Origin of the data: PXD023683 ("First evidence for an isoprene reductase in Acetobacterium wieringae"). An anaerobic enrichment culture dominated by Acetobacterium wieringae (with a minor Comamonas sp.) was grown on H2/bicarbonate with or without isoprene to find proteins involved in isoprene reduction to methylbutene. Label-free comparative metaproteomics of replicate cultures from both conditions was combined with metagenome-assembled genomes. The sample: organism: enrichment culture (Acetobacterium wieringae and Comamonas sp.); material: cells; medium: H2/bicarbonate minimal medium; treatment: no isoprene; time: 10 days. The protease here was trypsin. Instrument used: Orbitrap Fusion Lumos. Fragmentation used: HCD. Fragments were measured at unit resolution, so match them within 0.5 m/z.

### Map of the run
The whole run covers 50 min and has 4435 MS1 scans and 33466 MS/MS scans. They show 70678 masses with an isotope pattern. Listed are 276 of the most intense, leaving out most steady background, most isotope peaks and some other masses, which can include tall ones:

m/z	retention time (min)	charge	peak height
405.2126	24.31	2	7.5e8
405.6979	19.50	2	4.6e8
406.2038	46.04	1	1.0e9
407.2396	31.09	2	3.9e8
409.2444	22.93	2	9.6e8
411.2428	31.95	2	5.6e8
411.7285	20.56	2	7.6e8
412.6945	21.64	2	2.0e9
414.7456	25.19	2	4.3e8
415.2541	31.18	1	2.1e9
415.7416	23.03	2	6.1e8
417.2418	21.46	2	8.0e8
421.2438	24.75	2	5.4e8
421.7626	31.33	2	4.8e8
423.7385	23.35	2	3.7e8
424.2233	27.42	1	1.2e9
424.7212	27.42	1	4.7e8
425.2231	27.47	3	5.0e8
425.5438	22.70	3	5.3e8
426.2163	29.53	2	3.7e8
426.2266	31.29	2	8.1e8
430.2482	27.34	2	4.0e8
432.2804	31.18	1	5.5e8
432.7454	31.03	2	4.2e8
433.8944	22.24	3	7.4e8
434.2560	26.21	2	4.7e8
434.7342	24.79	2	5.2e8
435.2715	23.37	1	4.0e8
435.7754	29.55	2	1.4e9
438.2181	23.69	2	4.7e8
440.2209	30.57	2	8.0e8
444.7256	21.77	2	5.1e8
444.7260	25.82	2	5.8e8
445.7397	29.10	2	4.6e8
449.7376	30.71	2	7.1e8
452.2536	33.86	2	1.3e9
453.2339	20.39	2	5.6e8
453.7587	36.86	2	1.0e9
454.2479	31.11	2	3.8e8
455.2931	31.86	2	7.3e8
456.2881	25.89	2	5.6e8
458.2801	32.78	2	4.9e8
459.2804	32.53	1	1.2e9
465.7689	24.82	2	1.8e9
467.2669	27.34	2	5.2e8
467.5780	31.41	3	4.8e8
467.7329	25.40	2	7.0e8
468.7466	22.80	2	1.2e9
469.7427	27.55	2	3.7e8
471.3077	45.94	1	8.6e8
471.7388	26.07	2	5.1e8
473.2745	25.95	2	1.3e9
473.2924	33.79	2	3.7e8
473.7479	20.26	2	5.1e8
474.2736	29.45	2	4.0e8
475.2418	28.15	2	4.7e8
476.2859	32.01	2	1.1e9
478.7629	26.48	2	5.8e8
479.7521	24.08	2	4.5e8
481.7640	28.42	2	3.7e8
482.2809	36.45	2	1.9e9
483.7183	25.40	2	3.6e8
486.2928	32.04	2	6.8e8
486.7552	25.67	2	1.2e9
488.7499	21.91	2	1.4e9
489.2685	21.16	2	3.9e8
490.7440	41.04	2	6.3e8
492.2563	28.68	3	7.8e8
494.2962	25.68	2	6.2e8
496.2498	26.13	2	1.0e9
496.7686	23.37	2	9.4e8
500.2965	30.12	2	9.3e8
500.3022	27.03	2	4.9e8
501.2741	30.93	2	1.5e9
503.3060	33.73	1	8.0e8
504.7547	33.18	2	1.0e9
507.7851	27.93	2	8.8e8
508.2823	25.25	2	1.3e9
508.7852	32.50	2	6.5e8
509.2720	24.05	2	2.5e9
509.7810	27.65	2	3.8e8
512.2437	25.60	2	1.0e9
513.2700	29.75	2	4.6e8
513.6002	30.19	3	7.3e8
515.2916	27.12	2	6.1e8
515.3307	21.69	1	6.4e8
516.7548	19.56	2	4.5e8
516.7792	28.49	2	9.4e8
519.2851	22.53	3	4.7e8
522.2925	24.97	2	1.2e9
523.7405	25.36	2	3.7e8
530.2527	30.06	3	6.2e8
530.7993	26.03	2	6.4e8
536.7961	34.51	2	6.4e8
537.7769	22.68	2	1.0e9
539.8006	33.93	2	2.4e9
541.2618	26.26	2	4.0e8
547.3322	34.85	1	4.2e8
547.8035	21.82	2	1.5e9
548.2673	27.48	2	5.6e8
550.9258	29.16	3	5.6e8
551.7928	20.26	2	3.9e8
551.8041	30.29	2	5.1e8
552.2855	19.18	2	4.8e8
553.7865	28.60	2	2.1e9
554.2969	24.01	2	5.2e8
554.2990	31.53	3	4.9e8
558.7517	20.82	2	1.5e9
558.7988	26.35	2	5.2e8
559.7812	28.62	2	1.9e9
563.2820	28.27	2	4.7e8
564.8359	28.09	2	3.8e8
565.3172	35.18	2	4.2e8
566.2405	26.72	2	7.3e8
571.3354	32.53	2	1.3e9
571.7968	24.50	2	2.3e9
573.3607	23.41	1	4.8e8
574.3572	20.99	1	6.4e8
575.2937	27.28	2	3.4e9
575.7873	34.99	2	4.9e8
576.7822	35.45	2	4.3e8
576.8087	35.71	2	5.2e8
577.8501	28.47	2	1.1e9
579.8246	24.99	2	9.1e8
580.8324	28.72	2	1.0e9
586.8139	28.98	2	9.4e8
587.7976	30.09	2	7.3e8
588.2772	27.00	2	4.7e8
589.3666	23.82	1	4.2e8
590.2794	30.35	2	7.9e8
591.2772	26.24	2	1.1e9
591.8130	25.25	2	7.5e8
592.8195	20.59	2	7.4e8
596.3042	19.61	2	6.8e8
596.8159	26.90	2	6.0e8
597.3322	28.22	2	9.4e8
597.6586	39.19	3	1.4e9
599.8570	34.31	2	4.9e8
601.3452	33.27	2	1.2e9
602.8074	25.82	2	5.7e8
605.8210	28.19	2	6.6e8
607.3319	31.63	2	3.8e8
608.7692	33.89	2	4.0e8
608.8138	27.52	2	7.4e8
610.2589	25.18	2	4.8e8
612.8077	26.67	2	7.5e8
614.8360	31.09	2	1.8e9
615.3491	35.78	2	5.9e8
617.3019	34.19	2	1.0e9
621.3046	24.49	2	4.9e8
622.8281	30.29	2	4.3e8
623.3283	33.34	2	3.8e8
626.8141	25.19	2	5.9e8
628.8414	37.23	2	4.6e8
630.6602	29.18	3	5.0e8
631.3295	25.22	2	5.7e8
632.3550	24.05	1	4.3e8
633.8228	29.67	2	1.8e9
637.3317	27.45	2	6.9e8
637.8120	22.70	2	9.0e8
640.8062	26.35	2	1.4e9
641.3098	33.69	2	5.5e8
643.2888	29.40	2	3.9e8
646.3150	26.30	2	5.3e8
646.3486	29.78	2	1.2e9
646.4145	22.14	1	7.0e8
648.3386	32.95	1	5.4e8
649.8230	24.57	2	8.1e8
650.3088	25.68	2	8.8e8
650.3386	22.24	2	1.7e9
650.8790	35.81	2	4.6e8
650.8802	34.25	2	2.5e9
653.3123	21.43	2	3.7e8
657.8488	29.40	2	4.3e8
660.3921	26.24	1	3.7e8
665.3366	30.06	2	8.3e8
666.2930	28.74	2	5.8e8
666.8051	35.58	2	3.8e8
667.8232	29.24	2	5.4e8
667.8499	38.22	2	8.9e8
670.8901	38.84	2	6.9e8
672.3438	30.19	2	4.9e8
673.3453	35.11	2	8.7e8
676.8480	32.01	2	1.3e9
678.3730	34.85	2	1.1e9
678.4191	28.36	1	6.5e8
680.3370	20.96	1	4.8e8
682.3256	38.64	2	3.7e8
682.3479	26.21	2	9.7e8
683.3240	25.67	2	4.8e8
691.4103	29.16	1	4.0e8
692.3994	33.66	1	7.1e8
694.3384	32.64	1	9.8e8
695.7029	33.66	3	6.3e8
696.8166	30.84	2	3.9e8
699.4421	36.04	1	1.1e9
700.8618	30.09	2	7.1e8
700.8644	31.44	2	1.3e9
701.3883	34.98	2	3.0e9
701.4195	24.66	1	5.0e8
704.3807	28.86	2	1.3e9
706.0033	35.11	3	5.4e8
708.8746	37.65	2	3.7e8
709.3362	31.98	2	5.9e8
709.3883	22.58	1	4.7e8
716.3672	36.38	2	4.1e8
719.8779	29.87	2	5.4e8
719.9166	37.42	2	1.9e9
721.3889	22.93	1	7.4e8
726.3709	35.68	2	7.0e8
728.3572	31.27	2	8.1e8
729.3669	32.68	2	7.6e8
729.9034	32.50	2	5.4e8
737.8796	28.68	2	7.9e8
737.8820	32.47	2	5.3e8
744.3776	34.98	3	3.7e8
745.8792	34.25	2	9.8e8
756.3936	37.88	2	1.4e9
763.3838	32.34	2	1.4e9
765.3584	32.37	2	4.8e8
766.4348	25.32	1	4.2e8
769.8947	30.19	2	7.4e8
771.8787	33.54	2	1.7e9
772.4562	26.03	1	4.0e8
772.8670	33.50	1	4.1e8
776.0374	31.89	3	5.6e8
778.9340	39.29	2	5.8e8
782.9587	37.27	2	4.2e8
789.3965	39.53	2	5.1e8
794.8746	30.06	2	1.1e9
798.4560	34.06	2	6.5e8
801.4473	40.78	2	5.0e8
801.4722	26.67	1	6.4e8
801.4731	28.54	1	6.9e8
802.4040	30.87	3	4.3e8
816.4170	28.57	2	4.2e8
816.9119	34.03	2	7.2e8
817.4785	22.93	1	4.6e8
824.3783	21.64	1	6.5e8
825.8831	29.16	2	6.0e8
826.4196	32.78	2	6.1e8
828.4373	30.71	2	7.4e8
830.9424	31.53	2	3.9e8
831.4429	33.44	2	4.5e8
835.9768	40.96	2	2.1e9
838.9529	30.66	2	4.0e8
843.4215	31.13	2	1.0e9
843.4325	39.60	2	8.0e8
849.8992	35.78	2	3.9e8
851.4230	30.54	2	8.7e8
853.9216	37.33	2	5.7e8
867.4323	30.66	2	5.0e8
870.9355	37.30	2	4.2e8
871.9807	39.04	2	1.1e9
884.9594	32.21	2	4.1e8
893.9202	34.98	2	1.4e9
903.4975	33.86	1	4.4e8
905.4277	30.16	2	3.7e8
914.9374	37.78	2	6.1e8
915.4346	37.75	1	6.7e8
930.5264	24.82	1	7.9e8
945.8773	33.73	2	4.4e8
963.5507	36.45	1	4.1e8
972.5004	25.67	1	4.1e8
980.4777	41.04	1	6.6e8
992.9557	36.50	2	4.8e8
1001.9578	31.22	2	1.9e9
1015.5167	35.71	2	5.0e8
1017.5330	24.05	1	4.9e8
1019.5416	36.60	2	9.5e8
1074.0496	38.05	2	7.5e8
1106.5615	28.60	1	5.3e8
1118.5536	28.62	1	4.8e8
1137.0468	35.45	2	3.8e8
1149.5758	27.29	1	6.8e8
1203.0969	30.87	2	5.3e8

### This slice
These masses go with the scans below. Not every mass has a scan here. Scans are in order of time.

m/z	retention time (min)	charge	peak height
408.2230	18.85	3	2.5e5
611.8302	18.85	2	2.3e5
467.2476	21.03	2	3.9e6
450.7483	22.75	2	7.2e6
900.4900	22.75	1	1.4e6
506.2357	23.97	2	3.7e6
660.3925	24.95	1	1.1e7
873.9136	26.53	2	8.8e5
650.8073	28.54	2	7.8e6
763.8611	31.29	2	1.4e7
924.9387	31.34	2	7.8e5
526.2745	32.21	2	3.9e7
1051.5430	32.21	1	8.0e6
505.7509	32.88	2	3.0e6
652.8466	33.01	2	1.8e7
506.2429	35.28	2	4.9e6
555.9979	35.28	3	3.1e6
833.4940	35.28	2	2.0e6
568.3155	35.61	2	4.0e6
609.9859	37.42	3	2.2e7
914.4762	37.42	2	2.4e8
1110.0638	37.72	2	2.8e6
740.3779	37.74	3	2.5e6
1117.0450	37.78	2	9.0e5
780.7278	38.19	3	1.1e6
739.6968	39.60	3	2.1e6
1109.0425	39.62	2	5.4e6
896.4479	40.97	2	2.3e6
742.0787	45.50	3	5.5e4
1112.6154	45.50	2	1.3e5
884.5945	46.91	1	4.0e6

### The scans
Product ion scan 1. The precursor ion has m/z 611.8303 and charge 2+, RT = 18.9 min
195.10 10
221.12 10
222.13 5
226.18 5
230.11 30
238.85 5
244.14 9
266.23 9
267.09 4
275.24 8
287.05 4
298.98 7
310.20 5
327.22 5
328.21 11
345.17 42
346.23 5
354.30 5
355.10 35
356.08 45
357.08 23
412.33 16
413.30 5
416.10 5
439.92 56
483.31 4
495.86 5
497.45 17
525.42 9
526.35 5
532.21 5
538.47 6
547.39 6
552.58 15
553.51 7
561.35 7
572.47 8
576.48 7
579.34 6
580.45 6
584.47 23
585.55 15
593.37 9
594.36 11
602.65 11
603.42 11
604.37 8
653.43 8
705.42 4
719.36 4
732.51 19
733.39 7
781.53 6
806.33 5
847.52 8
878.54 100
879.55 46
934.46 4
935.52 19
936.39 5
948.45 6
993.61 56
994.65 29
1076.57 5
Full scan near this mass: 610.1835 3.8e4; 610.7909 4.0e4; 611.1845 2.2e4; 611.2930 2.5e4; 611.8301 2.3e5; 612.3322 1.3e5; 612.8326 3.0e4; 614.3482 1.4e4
Peaks accounted for:
* 230.11 = b2
* 275.24 = y2
* 328.21 = b3-NH3
* 345.17 = b3
* 412.33 = y3
* 413.30 = y3 iso1
* 439.92 = y7++
* 497.45 = y8++
* 525.42 = y4
* 561.35 = y9++
* 602.65 = parent-H2O++
* 653.43 = y5
* 781.53 = y6
* 878.54 = y7
* 879.55 = y7 iso1
* 948.45 = b8
* 993.61 = y8
* 994.65 = y8 iso1
* 1076.57 = b9
Candidate sequences: {"TQDPQQIHKK": 0.99}

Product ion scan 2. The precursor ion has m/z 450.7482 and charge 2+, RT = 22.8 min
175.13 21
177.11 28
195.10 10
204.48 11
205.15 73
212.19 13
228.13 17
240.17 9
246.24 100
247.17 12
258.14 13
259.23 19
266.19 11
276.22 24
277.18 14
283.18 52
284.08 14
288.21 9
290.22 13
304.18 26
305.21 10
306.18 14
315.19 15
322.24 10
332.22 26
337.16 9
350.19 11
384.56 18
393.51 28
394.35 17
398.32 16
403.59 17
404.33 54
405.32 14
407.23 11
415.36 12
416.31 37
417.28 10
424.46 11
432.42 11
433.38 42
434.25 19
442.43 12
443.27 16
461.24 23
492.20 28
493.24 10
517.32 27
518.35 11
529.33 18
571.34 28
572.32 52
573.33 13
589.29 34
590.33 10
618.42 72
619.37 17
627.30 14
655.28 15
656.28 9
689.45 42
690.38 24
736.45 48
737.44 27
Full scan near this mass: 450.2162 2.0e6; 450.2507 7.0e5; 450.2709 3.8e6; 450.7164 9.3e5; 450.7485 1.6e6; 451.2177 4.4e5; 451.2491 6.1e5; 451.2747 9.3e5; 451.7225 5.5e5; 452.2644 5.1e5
Peaks accounted for:
* 175.13 = y1
* 195.10 = b2-NH3
* 212.19 = b2
* 259.23 = y2-NH3 or y4++
* 266.19 = b3-NH3
* 276.22 = y2
* 283.18 = b3
* 404.33 = y3
* 405.32 = y3 iso1
* 517.32 = y4
* 518.35 = y4 iso1
* 618.42 = y5
* 619.37 = y5 iso1
* 689.45 = y6
* 690.38 = y6 iso1
Candidate sequences: {"NPATLQTR": 0.99}

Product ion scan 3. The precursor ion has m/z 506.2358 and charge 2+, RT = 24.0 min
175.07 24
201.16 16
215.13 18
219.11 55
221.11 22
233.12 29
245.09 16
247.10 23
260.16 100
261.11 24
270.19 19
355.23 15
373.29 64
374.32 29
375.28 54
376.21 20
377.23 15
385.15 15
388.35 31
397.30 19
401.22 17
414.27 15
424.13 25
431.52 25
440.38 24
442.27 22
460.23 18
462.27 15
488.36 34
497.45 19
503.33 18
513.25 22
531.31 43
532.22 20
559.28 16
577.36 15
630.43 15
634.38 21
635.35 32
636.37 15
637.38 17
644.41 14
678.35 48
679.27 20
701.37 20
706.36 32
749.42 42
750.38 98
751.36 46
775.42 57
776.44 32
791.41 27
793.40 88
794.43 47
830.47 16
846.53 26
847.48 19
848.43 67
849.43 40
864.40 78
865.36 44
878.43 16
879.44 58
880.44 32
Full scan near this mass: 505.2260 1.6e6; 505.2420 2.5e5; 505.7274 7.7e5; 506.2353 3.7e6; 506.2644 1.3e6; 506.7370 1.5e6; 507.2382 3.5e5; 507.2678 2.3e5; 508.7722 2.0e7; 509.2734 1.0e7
Peaks accounted for:
* 219.11 = y2
* 221.11 = b2
* 462.27 = b4
* 497.45 = parent-H2O++
* 559.28 = b5-H2O
* 577.36 = b5
* 678.35 = y6
* 679.27 = y6 iso1
* 706.36 = b6
* 775.42 = b7-H2O
* 776.44 = b7-H2O iso1
* 791.41 = y7
* 793.40 = b7
* 794.43 = b7 iso1
* 848.43 = y8
* 849.43 = y8 iso1
* 864.40 = b8
* 865.36 = b8 iso1
Candidate sequences: {"YGIKN[Deamidated]ESAE": 0.99}

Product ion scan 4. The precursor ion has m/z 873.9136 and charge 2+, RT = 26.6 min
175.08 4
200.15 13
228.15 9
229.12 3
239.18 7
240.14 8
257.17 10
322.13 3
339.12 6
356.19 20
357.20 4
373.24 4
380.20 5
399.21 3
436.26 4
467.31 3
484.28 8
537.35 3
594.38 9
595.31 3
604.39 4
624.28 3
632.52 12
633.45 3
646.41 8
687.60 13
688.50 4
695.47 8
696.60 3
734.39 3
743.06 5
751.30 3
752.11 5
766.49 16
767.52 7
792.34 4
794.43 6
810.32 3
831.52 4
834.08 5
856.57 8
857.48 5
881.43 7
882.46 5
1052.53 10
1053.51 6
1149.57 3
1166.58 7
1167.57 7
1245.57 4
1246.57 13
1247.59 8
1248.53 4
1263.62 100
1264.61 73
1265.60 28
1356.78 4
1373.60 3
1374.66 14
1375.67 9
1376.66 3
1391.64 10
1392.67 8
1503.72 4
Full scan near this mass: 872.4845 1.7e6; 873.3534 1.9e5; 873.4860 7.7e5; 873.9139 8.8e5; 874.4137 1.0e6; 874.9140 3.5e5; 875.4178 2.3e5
Peaks accounted for:
* 175.08 = y1
* 200.15 = a2
* 228.15 = b2
* 339.12 = b3-NH3
* 356.19 = b3
* 357.20 = b3 iso1
* 436.26 = y3
* 467.31 = b4-NH3
* 484.28 = b4
* 537.35 = y4
* 594.38 = y5
* 595.31 = y5 iso1
* 632.52 = y12++
* 687.60 = y13-H2O++
* 734.39 = b7-H2O
* 766.49 = y7
* 767.52 = y7 iso1
* 881.43 = y8
* 882.46 = y8 iso1
* 1052.53 = y10 or b10
* 1149.57 = y11-NH3
* 1166.58 = y11
* 1245.57 = y12-H2O
* 1246.57 = y12-NH3
* 1247.59 = y12-NH3 iso1
* 1263.62 = y12
* 1264.61 = y12 iso1
* 1373.60 = y13-H2O
* 1374.66 = y13-NH3
* 1375.67 = y13-NH3 iso1
* 1391.64 = y13
* 1392.67 = y13 iso1
Candidate sequences: {"NLQQPNGNDATGTFNR": 0.99}

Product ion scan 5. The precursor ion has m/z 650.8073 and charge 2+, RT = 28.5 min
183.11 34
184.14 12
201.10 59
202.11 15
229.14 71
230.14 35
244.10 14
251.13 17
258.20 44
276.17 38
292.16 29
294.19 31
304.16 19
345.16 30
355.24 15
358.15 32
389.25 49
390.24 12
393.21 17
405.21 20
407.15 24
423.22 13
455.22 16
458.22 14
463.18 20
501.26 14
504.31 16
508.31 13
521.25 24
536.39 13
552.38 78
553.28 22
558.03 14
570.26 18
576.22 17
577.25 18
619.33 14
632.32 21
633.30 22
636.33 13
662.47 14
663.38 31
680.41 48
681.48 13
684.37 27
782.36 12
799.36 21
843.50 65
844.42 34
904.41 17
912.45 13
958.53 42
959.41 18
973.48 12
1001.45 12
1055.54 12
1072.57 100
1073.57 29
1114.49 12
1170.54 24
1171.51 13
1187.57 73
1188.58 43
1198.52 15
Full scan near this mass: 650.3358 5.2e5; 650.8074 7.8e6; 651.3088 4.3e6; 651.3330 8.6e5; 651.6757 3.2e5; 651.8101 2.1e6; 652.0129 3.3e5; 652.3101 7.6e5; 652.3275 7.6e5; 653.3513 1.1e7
Peaks accounted for:
* 201.10 = a2
* 229.14 = b2
* 258.20 = y2-H2O
* 276.17 = y2
* 389.25 = y3
* 390.24 = y3 iso1
* 458.22 = b4
* 552.38 = y4
* 553.28 = y4 iso1
* 680.41 = y5
* 681.48 = y5 iso1
* 843.50 = y6
* 844.42 = y6 iso1
* 912.45 = b7
* 958.53 = y7
* 959.41 = y7 iso1
* 1055.54 = y8-NH3
* 1072.57 = y8
* 1073.57 = y8 iso1
* 1170.54 = y9-NH3
* 1171.51 = y9-NH3 iso1
* 1187.57 = y9
* 1188.58 = y9 iso1
Candidate sequences: {"LDNDYQYIEK": 0.99}

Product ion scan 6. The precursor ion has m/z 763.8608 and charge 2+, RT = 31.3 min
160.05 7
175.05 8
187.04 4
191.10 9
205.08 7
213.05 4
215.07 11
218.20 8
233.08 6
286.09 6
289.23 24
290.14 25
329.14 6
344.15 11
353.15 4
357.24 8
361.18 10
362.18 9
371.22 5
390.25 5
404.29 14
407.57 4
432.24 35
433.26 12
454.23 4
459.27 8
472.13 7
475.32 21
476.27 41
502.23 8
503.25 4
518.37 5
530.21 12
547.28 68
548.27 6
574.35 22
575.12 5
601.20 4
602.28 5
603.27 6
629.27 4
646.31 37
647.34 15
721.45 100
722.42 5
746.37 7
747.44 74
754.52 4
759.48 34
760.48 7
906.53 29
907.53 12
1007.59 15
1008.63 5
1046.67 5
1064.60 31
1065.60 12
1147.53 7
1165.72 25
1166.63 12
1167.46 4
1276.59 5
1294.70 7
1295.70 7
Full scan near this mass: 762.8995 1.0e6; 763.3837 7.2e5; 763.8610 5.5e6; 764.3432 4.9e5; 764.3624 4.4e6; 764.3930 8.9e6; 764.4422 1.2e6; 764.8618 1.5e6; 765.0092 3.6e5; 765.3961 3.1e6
Peaks accounted for:
* 175.05 = y1
* 205.08 = a2
* 215.07 = b2-H2O
* 233.08 = b2
* 344.15 = b3-H2O
* 357.24 = y3-H2O
* 362.18 = b3
* 371.22 = y7-H2O++
* 432.24 = y4
* 433.26 = y4 iso1
* 502.23 = b5-H2O
* 530.21 = y5-NH3
* 547.28 = y5
* 548.27 = y5 iso1
* 574.35 = y11-H2O++
* 603.27 = b6-H2O
* 629.27 = y6-NH3
* 646.31 = y6
* 647.34 = y6 iso1
* 759.48 = y7
* 760.48 = y7 iso1
* 906.53 = y8
* 907.53 = y8 iso1
* 1007.59 = y9
* 1008.63 = y9 iso1
* 1046.67 = y10-H2O
* 1064.60 = y10
* 1065.60 = y10 iso1
* 1147.53 = y11-H2O
* 1165.72 = y11
* 1166.63 = y11 iso1
* 1276.59 = y12-H2O
* 1294.70 = y12
Candidate sequences: {"MTETGTFIVN[Deamidated]GAER": 0.95}

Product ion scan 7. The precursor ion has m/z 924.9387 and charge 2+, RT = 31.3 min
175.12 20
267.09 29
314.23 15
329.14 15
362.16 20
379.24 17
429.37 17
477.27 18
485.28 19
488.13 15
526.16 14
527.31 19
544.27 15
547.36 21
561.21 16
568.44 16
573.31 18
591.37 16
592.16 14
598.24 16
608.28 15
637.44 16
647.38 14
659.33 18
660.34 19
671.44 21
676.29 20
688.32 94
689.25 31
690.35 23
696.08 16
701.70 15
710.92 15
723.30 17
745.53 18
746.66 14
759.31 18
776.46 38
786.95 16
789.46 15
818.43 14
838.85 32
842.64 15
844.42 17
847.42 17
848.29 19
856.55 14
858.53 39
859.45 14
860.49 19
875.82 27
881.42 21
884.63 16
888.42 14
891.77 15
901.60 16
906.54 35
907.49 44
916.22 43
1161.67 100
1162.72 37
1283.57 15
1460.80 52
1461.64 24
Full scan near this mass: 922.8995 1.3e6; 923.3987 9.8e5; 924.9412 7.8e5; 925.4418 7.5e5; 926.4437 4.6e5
Peaks accounted for:
* 175.12 = y1
* 329.14 = b3
* 362.16 = y3-NH3
* 379.24 = y3
* 561.21 = y5-H2O
* 573.31 = b5
* 659.33 = y6-NH3
* 660.34 = a6
* 671.44 = b6-NH3 or b13++
* 676.29 = y6
* 688.32 = b6
* 689.25 = b6 iso1
* 759.31 = b7
* 789.46 = y7
* 838.85 = y15++
* 860.49 = b8
* 888.42 = y8
* 916.22 = parent-H2O++
* 1161.67 = y11
* 1162.72 = y11 iso1
Candidate sequences: {"GDRDEN[Deamidated]ATTVIPAEGFR": 0.99}

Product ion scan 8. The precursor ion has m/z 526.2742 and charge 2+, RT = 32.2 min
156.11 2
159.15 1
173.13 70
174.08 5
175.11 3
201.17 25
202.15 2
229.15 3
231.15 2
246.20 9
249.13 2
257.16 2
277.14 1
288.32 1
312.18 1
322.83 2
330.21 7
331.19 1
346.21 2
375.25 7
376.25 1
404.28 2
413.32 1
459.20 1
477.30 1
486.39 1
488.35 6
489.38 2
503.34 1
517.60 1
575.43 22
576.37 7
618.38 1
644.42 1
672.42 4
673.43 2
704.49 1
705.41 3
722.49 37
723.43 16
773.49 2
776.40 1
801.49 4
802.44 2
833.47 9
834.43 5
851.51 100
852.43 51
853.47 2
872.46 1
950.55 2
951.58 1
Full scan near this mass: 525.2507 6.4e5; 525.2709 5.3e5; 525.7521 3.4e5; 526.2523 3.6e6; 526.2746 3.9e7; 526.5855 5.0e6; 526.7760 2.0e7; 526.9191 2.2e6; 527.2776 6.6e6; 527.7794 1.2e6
Peaks accounted for:
* 173.13 = a2
* 201.17 = b2
* 229.15 = y2-NH3
* 246.20 = y2
* 330.21 = b3
* 375.25 = y3
* 376.25 = y3 iso1
* 477.30 = b4
* 488.35 = y4
* 489.38 = y4 iso1
* 575.43 = y5
* 576.37 = y5 iso1
* 705.41 = y6-NH3
* 722.49 = y6
* 723.43 = y6 iso1
* 833.47 = y7-H2O
* 851.51 = y7
* 852.43 = y7 iso1
* 950.55 = y8
* 951.58 = y8 iso1
Candidate sequences: {"TVEFSLEAR": 0.99}

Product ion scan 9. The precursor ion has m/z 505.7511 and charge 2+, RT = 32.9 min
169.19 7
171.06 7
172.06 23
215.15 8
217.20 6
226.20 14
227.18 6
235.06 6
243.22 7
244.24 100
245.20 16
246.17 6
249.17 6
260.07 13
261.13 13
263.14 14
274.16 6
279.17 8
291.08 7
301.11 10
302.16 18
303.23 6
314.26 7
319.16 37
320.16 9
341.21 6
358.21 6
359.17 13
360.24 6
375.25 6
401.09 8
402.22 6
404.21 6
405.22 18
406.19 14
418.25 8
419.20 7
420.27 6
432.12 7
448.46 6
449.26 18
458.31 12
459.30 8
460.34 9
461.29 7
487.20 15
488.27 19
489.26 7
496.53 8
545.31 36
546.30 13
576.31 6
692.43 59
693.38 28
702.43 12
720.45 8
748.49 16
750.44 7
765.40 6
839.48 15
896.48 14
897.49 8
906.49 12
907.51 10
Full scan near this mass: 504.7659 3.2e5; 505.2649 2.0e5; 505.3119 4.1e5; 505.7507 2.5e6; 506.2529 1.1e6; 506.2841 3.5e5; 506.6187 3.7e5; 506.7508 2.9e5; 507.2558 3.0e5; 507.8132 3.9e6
Peaks accounted for:
* 172.06 = b2
* 226.20 = y2-H2O
* 244.24 = y2
* 291.08 = a3
* 301.11 = b3-H2O
* 302.16 = b3-NH3
* 319.16 = b3
* 341.21 = y3-H2O
* 359.17 = y3
* 449.26 = b4-NH3
* 458.31 = y4
* 545.31 = y5
* 546.30 = y5 iso1
* 692.43 = y6
* 693.38 = y6 iso1
* 839.48 = y7
* 896.48 = y8
* 897.49 = y8 iso1
Candidate sequences: {"NGFFSVDPK": 0.99}

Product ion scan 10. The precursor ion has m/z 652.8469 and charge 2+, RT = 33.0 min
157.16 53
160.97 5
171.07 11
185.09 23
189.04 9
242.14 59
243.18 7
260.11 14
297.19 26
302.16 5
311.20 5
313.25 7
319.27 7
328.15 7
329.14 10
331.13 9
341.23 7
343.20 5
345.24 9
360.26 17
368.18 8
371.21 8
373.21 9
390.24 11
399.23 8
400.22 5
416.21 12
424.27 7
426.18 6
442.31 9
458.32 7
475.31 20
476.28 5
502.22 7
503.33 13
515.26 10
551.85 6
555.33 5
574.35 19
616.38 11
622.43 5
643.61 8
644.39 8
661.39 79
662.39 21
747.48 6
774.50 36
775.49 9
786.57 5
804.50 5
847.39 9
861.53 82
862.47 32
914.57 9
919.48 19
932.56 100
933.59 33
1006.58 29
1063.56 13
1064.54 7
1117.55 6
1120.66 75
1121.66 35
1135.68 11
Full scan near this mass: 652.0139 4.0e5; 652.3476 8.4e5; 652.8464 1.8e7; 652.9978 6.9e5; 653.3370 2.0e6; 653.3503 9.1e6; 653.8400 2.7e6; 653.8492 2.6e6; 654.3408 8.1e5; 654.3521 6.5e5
Peaks accounted for:
* 157.16 = a2
* 185.09 = b2
* 242.14 = b3
* 331.13 = y6++
* 343.20 = y3-NH3
* 345.24 = a4
* 360.26 = y3
* 373.21 = b4
* 416.21 = a5
* 426.18 = b5-H2O
* 475.31 = y4
* 476.28 = y4 iso1
* 503.33 = a6
* 551.85 = y11-H2O++
* 574.35 = y5
* 616.38 = a7
* 661.39 = y6
* 662.39 = y6 iso1
* 774.50 = y7
* 775.49 = y7 iso1
* 861.53 = y8
* 862.47 = y8 iso1
* 914.57 = y9-H2O
* 932.56 = y9
* 933.59 = y9 iso1
* 1063.56 = y10
* 1064.54 = y10 iso1
* 1120.66 = y11
* 1121.66 = y11 iso1
Candidate sequences: {"ALGMASISVDNVK": 0.99}

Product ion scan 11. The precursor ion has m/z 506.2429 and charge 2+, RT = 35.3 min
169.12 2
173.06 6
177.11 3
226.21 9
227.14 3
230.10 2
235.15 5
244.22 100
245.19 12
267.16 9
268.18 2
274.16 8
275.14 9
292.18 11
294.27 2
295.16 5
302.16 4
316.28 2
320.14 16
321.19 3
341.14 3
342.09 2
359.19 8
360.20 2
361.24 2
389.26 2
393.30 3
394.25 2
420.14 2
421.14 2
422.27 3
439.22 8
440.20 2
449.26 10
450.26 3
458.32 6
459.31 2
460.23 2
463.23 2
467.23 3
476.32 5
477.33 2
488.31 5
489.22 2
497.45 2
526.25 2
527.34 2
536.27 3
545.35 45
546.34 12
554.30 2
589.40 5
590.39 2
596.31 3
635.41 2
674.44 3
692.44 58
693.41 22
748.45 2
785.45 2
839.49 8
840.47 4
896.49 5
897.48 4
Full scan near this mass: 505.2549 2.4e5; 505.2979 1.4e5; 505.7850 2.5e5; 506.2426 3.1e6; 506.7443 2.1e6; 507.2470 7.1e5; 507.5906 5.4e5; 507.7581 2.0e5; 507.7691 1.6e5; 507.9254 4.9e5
Against scan 9, the neutral mass is about 0.98 Da heavier. Recurring here: scan 9's y2, y3, y4, y5, y6, y7 and y8.
Peaks accounted for:
* 173.06 = b2
* 226.21 = y2-H2O
* 244.22 = y2
* 292.18 = a3
* 302.16 = b3-H2O
* 320.14 = b3
* 341.14 = y3-H2O
* 359.19 = y3
* 360.20 = y3 iso1
* 439.22 = a4
* 449.26 = b4-H2O
* 458.32 = y4
* 459.31 = y4 iso1
* 467.23 = b4
* 536.27 = b5-H2O
* 545.35 = y5
* 546.34 = y5 iso1
* 554.30 = b5
* 674.44 = y6-H2O
* 692.44 = y6
* 693.41 = y6 iso1
* 839.49 = y7
* 840.47 = y7 iso1
* 896.49 = y8
Candidate sequences: {"N[Deamidated]GFFSVDPK": 0.98}

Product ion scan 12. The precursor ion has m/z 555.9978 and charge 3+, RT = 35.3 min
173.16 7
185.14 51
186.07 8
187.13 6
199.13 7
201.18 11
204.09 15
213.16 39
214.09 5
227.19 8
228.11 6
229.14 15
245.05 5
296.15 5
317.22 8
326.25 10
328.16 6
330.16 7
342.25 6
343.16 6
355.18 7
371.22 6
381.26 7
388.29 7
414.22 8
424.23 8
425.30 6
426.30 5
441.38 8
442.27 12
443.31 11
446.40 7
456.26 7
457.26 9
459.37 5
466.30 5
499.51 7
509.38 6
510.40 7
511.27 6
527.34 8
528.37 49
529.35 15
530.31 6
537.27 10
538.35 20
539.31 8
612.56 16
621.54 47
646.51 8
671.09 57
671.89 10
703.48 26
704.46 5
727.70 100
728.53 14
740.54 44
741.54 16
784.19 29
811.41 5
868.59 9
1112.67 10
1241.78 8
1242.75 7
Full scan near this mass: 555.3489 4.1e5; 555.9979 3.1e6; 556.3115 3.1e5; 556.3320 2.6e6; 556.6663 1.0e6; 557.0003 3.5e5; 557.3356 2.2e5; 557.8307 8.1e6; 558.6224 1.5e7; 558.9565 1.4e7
Peaks accounted for:
* 185.14 = a2
* 204.09 = y2
* 213.16 = b2
* 317.22 = y3
* 326.25 = b3
* 388.29 = y4
* 441.38 = y5-H2O
* 442.27 = y5-NH3
* 459.37 = y5
* 499.51 = y10++
* 612.56 = y12-H2O++
* 621.54 = y12++
* 671.09 = y13++
* 727.70 = y14++
* 740.54 = y8
* 741.54 = y8 iso1
* 784.19 = y15++
* 868.59 = y9
* 1112.67 = y11
* 1241.78 = y12
* 1242.75 = y12 iso1
Candidate sequences: {"VLLVEDEKPLAAALGK": 0.99}

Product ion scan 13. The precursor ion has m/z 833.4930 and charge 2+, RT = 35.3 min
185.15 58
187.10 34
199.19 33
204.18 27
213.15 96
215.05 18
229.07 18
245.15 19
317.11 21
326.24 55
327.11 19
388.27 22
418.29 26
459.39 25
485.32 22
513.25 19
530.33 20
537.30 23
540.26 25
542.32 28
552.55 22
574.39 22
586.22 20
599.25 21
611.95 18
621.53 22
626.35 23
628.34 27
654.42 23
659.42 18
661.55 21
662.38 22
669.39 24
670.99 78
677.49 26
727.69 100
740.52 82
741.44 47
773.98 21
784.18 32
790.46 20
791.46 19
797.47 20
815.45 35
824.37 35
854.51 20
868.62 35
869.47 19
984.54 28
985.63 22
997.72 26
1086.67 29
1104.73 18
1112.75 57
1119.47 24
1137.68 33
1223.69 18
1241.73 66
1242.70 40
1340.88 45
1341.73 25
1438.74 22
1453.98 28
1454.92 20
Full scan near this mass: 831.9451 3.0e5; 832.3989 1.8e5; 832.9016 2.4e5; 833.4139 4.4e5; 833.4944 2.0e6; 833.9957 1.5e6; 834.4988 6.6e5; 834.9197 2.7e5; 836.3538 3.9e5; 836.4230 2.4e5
Same neutral mass as scan 12, in a different charge state and at about the same time. Recurring here: scan 12's y8, y9, y11, y12, y12++, y13++, y14++ and y15++.
Peaks accounted for:
* 185.15 = a2
* 204.18 = y2
* 213.15 = b2
* 317.11 = y3
* 326.24 = b3
* 388.27 = y4
* 459.39 = y5
* 530.33 = y6
* 621.53 = y12++
* 626.35 = y7-NH3
* 669.39 = b6
* 670.99 = y13++
* 727.69 = y14++
* 740.52 = y8
* 741.44 = y8 iso1
* 784.18 = y15++
* 824.37 = parent-H2O++
* 868.62 = y9
* 869.47 = y9 iso1
* 997.72 = y10
* 1112.75 = y11
* 1223.69 = y12-H2O
* 1241.73 = y12
* 1242.70 = y12 iso1
* 1340.88 = y13
* 1341.73 = y13 iso1
* 1453.98 = y14
* 1454.92 = y14 iso1
Candidate sequences: {"VLLVEDEKPLAAALGK": 0.99}

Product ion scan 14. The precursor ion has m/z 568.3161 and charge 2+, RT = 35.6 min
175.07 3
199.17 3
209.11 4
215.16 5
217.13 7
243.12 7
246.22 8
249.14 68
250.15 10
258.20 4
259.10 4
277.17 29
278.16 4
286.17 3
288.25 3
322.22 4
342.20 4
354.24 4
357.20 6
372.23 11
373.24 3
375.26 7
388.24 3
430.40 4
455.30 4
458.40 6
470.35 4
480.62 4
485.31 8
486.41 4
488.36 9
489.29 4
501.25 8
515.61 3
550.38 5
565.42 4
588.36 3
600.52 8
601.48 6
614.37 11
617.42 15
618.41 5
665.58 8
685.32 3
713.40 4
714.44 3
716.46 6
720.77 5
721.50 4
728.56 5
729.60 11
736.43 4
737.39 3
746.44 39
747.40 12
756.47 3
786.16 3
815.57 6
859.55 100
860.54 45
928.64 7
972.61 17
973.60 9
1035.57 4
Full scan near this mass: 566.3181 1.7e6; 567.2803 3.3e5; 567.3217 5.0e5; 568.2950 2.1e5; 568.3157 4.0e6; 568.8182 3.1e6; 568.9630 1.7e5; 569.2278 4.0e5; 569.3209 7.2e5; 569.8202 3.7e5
Peaks accounted for:
* 246.22 = y2
* 249.14 = a2
* 259.10 = b2-H2O
* 277.17 = b2
* 372.23 = b3-H2O
* 373.24 = b3-H2O iso1
* 375.26 = y3
* 470.35 = y4-H2O
* 488.36 = y4
* 489.29 = y4 iso1
* 501.25 = b4-H2O
* 617.42 = y5
* 618.41 = y5 iso1
* 746.44 = y6
* 747.40 = y6 iso1
* 859.55 = y7
* 860.54 = y7 iso1
* 972.61 = y8
* 973.60 = y8 iso1
Candidate sequences: {"YLLEEIEVK": 0.98}

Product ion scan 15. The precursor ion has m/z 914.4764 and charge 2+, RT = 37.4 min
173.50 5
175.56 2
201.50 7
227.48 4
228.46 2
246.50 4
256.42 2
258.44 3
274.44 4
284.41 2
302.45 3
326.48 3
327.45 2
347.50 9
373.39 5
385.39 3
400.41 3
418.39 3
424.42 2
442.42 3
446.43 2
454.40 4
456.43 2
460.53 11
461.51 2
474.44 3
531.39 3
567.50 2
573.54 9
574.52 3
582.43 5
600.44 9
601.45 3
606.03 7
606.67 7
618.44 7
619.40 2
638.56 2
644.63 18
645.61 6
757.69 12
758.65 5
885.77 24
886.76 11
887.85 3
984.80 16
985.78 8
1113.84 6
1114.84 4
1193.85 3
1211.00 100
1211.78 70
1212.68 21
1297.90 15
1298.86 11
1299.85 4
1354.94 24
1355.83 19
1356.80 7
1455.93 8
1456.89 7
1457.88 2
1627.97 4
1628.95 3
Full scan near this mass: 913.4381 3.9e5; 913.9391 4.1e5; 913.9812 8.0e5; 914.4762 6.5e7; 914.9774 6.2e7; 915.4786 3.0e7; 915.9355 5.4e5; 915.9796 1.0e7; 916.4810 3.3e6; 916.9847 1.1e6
Peaks accounted for:
* 258.44 = b3
* 347.50 = y3
* 373.39 = b4
* 442.42 = y4-H2O
* 446.43 = a5
* 456.43 = b5-H2O
* 460.53 = y4
* 461.51 = y4 iso1
* 474.44 = b5
* 531.39 = b6
* 573.54 = y5
* 574.52 = y5 iso1
* 600.44 = b7-H2O
* 601.45 = b7-H2O iso1
* 606.03 = y11++
* 618.44 = b7
* 619.40 = b7 iso1
* 644.63 = y6
* 645.61 = y6 iso1
* 757.69 = y7
* 758.65 = y7 iso1
* 885.77 = y8
* 886.76 = y8 iso1
* 984.80 = y9
* 985.78 = y9 iso1
* 1113.84 = y10
* 1114.84 = y10 iso1
* 1193.85 = y11-NH3
* 1211.00 = y11
* 1297.90 = y12
* 1298.86 = y12 iso1
* 1354.94 = y13
* 1355.83 = y13 iso1
* 1455.93 = y14
* 1456.89 = y14 iso1
* 1627.97 = y16
* 1628.95 = y16 iso1
Candidate sequences: {"AEGDTGSPEVQIALLTAR": 0.99}

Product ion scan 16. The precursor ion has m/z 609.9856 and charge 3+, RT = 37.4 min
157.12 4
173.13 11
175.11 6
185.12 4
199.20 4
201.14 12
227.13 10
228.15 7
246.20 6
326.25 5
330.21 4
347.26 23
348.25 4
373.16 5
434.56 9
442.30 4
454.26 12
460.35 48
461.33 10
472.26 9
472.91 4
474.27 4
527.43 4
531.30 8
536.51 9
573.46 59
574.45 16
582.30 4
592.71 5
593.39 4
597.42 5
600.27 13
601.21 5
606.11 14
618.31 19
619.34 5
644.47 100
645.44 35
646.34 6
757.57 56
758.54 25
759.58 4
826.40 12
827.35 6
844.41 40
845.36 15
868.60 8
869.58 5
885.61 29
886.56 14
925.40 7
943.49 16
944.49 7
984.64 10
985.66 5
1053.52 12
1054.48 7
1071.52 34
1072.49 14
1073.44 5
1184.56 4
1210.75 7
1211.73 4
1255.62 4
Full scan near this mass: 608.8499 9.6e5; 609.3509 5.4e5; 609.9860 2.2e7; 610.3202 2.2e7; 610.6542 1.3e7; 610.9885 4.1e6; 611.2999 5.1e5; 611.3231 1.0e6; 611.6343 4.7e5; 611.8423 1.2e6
Same neutral mass as scan 15, at another charge and at about the same time. The peaks in common include that scan's y4, y5, y6, y7, y8, y9, y11 and y11++.
Peaks accounted for:
* 157.12 = y1-H2O
* 173.13 = a2
* 175.11 = y1
* 201.14 = b2
* 246.20 = y2
* 330.21 = y3-NH3
* 347.26 = y3
* 373.16 = b4
* 442.30 = y4-H2O
* 460.35 = y4
* 461.33 = y4 iso1
* 472.26 = b10++
* 474.27 = b5
* 527.43 = b11-H2O++
* 531.30 = b6
* 536.51 = b11++
* 573.46 = y5
* 574.45 = y5 iso1
* 600.27 = b7-H2O
* 601.21 = b7-H2O iso1
* 606.11 = y11++
* 618.31 = b7
* 644.47 = y6
* 645.44 = y6 iso1
* 757.57 = y7
* 758.54 = y7 iso1
* 826.40 = b9-H2O
* 827.35 = b9-H2O iso1
* 844.41 = b9
* 845.36 = b9 iso1
* 868.60 = y8-NH3
* 869.58 = y8-NH3 iso1
* 885.61 = y8
* 886.56 = y8 iso1
* 925.40 = b10-H2O
* 943.49 = b10
* 944.49 = b10 iso1
* 984.64 = y9
* 985.66 = y9 iso1
* 1053.52 = b11-H2O
* 1071.52 = b11
* 1072.49 = b11 iso1
* 1184.56 = b12
* 1210.75 = y11
* 1211.73 = y11 iso1
* 1255.62 = b13
Candidate sequences: {"AEGDTGSPEVQIALLTAR": 0.99}

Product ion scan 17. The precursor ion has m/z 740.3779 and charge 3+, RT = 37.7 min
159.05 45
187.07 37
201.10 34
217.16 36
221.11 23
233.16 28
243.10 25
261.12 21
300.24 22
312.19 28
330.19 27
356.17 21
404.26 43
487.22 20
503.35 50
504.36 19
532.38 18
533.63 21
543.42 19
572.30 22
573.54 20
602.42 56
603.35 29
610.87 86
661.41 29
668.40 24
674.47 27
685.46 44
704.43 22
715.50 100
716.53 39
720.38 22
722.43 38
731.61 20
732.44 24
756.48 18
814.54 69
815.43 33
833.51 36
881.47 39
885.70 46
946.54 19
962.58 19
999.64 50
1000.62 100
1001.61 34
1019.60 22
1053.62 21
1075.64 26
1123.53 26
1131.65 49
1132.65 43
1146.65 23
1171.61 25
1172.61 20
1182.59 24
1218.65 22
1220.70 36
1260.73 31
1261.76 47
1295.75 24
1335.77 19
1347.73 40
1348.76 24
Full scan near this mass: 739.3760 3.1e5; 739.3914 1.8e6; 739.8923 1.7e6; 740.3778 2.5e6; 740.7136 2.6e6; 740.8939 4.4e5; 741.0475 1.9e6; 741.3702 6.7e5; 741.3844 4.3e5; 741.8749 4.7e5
Peaks accounted for:
* 217.16 = b2
* 312.19 = b3-H2O
* 330.19 = b3
* 404.26 = y4
* 503.35 = y5
* 504.36 = y5 iso1
* 572.30 = b5
* 602.42 = y6
* 603.35 = y6 iso1
* 610.87 = y12++
* 685.46 = b6
* 715.50 = y7
* 716.53 = y7 iso1
* 732.44 = y14++
* 756.48 = b7
* 814.54 = y8
* 815.43 = y8 iso1
* 885.70 = y9
* 999.64 = b9
* 1146.65 = y11-NH3
* 1171.61 = b11
* 1172.61 = b11 iso1
* 1220.70 = y12
* 1335.77 = y13
Candidate sequences: {"SEINQIAQDGDYAVIVVGAEK": 0.99}

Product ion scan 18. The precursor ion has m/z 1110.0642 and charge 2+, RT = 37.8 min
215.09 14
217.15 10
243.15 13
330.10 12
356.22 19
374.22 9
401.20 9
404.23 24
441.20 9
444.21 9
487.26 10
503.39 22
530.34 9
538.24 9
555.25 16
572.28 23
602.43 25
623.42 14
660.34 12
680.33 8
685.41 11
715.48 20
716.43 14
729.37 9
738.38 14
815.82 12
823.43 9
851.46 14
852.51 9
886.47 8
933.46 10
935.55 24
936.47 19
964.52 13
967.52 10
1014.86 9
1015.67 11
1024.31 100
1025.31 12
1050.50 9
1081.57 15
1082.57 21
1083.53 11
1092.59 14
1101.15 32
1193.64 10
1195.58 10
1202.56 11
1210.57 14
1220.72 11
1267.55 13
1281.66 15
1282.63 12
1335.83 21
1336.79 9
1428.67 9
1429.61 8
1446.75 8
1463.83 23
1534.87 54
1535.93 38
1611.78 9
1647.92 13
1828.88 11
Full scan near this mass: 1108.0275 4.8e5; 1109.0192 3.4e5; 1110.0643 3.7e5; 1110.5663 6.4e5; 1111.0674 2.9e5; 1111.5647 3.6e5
Same neutral mass as scan 17, in a different charge state and at about the same time. Recurring here: that scan's b5, b6, y4, y5, y6, y7, y12 and y13.
Peaks accounted for:
* 217.15 = b2
* 330.10 = b3
* 404.23 = y4
* 444.21 = b4
* 503.39 = y5
* 555.25 = b5-NH3
* 572.28 = b5
* 602.43 = y6
* 685.41 = b6
* 715.48 = y7
* 738.38 = b7-H2O
* 1101.15 = parent-H2O++
* 1220.72 = y12
* 1335.83 = y13
* 1336.79 = y13 iso1
* 1446.75 = y14-NH3
* 1463.83 = y14
* 1534.87 = y15
* 1535.93 = y15 iso1
* 1647.92 = y16
Candidate sequences: {"SEINQIAQDGDYAVIVVGAEK": 0.99}

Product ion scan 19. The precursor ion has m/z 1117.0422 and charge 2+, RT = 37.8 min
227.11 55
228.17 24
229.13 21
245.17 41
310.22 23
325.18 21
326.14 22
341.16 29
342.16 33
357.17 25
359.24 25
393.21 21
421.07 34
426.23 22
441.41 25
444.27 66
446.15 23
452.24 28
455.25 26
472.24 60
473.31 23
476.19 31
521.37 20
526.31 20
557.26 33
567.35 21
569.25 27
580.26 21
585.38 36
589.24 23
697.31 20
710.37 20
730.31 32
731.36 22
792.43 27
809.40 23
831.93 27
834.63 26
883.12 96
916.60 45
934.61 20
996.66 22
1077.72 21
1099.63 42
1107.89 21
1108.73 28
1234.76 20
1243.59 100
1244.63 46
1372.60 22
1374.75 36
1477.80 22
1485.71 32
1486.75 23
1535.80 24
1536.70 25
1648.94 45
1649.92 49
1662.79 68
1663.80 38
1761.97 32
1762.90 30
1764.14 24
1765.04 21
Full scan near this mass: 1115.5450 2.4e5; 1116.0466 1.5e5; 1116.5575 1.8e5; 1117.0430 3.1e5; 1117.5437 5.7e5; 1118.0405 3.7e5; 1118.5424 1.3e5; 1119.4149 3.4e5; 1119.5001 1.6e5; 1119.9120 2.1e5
Peaks accounted for:
* 227.11 = b2-H2O
* 245.17 = b2
* 310.22 = y2
* 341.16 = b3-H2O
* 342.16 = b3-NH3
* 359.24 = b3
* 444.27 = a4
* 452.24 = y4
* 455.25 = b4-NH3
* 472.24 = b4
* 473.31 = b4 iso1
* 567.35 = y5 or b5-H2O
* 585.38 = b5
* 730.31 = y6
* 916.60 = y8
* 1107.89 = parent-H2O++
* 1243.59 = y11
* 1244.63 = y11 iso1
* 1372.60 = y12
* 1485.71 = y13
* 1648.94 = y14
* 1649.92 = y14 iso1
* 1761.97 = y15
* 1762.90 = y15 iso1
Candidate sequences: {"M[Oxidation]PNIIYLEPTESVYDAAYK": 0.98}

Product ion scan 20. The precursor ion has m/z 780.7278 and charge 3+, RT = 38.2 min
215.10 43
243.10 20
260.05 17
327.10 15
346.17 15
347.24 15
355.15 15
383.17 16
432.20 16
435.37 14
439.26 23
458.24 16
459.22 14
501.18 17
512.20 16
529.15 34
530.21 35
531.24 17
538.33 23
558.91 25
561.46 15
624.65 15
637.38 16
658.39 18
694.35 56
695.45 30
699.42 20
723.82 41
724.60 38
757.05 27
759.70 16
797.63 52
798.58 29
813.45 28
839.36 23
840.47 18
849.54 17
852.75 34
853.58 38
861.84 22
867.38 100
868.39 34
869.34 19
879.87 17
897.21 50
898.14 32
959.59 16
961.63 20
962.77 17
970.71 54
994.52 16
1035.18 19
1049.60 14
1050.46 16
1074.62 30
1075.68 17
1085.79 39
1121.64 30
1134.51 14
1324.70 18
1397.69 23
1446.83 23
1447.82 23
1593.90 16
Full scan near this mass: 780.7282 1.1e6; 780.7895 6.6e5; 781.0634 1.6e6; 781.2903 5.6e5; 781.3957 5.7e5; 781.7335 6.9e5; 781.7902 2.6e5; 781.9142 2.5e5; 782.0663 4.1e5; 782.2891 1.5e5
Peaks accounted for:
* 215.10 = a2
* 243.10 = b2
* 383.17 = b4-H2O
* 530.21 = y5
* 658.39 = y6
* 723.82 = y14++
* 759.70 = y7
* 797.63 = y15++
* 813.45 = y8-NH3
* 861.84 = y16++
* 897.21 = y17++
* 959.59 = y9
* 961.63 = y18-H2O++
* 970.71 = y18++
* 1049.60 = y20++
* 1074.62 = y10
* 1075.68 = y10 iso1
* 1446.83 = y14
* 1447.82 = y14 iso1
* 1593.90 = y15
Candidate sequences: {"ELASFAQFGSDLDEATKAQLAK": 0.99}

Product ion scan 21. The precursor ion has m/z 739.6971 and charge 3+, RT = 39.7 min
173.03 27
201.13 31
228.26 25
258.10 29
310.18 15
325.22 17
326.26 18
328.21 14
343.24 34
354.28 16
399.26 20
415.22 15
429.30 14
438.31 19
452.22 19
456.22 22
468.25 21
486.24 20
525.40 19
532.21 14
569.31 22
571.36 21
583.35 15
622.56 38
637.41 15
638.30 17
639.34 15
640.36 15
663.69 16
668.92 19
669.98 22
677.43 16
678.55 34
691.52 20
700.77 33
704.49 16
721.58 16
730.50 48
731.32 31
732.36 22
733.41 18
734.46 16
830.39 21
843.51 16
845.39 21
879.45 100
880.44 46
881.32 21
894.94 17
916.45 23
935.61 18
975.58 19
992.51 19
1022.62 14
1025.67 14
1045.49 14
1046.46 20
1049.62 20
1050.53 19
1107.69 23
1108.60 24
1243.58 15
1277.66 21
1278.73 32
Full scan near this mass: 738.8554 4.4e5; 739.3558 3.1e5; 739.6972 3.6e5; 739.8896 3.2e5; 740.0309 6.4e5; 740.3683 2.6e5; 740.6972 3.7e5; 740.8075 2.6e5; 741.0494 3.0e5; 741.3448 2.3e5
Relative to scan 19, this peptide measures about 16.00 Da lighter. Recurring here: scan 19's y2, y4, y6, y8 and y11. Shifted by that mass: that scan's b3 to 343.24, b4 to 456.22, b5 to 569.31.
Peaks accounted for:
* 201.13 = a2
* 310.18 = y2
* 325.22 = b3-H2O
* 343.24 = b3
* 415.22 = y7++
* 438.31 = b4-H2O
* 452.22 = y4
* 456.22 = b4
* 569.31 = b5
* 622.56 = y11++
* 730.50 = y6
* 845.39 = b7
* 916.45 = y8
* 1045.49 = y9
* 1243.58 = y11
Candidate sequences: {"MPNIIYLEPTESVYDAAYK": 0.99}

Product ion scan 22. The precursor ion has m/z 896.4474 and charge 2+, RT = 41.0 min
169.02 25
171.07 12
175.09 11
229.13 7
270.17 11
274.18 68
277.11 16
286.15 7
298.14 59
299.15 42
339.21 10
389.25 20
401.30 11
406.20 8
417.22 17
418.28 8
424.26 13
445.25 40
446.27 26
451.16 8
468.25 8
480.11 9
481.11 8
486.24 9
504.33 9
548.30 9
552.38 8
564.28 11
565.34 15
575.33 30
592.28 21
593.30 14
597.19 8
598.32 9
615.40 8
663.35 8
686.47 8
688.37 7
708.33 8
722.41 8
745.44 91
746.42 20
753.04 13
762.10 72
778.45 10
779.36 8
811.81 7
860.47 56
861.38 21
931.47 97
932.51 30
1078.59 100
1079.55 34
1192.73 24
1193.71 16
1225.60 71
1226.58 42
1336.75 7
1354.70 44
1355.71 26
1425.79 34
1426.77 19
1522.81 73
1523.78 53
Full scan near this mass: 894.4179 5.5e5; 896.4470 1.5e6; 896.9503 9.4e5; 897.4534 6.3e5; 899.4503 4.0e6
Peaks accounted for:
* 171.07 = b2
* 175.09 = y1
* 270.17 = b3
* 274.18 = y2
* 339.21 = a4
* 389.25 = y3
* 486.24 = y4-H2O
* 504.33 = y4
* 575.33 = y5
* 686.47 = a7
* 688.37 = y6
* 745.44 = y7
* 746.42 = y7 iso1
* 753.04 = y14-H2O++
* 762.10 = y14++
* 811.81 = y15++
* 860.47 = y8
* 861.38 = y8 iso1
* 931.47 = y9
* 1078.59 = y10
* 1079.55 = y10 iso1
* 1225.60 = y11
* 1226.58 = y11 iso1
* 1336.75 = y12-H2O
* 1354.70 = y12
* 1355.71 = y12 iso1
* 1425.79 = y13
* 1426.77 = y13 iso1
* 1522.81 = y14
* 1523.78 = y14 iso1
Candidate sequences: {"IGVPAEFFADGLADDVR": 0.99}

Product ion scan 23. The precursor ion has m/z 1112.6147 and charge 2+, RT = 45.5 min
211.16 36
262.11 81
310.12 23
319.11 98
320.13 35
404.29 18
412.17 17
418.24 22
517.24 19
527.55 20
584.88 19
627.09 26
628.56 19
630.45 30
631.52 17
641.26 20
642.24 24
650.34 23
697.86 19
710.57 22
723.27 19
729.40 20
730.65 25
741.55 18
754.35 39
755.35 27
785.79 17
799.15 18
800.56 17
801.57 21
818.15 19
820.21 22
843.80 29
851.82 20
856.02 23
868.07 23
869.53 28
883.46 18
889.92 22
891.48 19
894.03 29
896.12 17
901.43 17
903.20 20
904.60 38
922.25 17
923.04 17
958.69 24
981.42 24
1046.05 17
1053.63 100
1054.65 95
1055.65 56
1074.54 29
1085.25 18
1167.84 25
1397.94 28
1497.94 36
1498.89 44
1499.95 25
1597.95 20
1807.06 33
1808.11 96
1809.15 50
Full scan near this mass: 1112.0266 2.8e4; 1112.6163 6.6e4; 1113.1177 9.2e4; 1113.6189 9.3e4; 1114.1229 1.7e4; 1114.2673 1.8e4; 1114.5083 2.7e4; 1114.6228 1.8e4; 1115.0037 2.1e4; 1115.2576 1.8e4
Peaks accounted for:
* 262.11 = b2
* 319.11 = b3
* 404.29 = y4
* 418.24 = b4
* 517.24 = y5
* 527.55 = y11++
* 630.45 = y6
* 729.40 = y7
* 799.15 = y16++
* 800.56 = y8
* 1053.63 = y11
* 1497.94 = y15
* 1807.06 = y18
Candidate sequences: {"NFGVPLVTDDIPGVAVIIGEAK": 0.99}

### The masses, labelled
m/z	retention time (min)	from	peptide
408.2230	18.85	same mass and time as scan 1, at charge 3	TQDPQQIHKK
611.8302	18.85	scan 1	TQDPQQIHKK
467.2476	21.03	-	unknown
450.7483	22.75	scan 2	NPATLQTR
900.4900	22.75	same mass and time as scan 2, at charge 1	NPATLQTR
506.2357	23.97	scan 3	YGIKN[Deamidated]ESAE
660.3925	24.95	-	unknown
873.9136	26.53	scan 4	NLQQPNGNDATGTFNR
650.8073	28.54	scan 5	LDNDYQYIEK
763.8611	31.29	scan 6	MTETGTFIVN[Deamidated]GAER
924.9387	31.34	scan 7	GDRDEN[Deamidated]ATTVIPAEGFR
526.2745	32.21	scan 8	TVEFSLEAR
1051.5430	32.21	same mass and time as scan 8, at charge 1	TVEFSLEAR
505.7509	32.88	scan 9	NGFFSVDPK
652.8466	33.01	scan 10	ALGMASISVDNVK
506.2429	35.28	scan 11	N[Deamidated]GFFSVDPK
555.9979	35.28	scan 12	VLLVEDEKPLAAALGK
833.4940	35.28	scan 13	VLLVEDEKPLAAALGK
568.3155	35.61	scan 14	YLLEEIEVK
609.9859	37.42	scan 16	AEGDTGSPEVQIALLTAR
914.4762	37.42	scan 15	AEGDTGSPEVQIALLTAR
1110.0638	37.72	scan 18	SEINQIAQDGDYAVIVVGAEK
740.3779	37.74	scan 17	SEINQIAQDGDYAVIVVGAEK
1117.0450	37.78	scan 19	M[Oxidation]PNIIYLEPTESVYDAAYK
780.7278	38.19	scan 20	ELASFAQFGSDLDEATKAQLAK
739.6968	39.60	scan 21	MPNIIYLEPTESVYDAAYK
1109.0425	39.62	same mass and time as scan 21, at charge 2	MPNIIYLEPTESVYDAAYK
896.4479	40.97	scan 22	IGVPAEFFADGLADDVR
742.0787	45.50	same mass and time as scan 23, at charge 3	NFGVPLVTDDIPGVAVIIGEAK
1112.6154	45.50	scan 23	NFGVPLVTDDIPGVAVIIGEAK
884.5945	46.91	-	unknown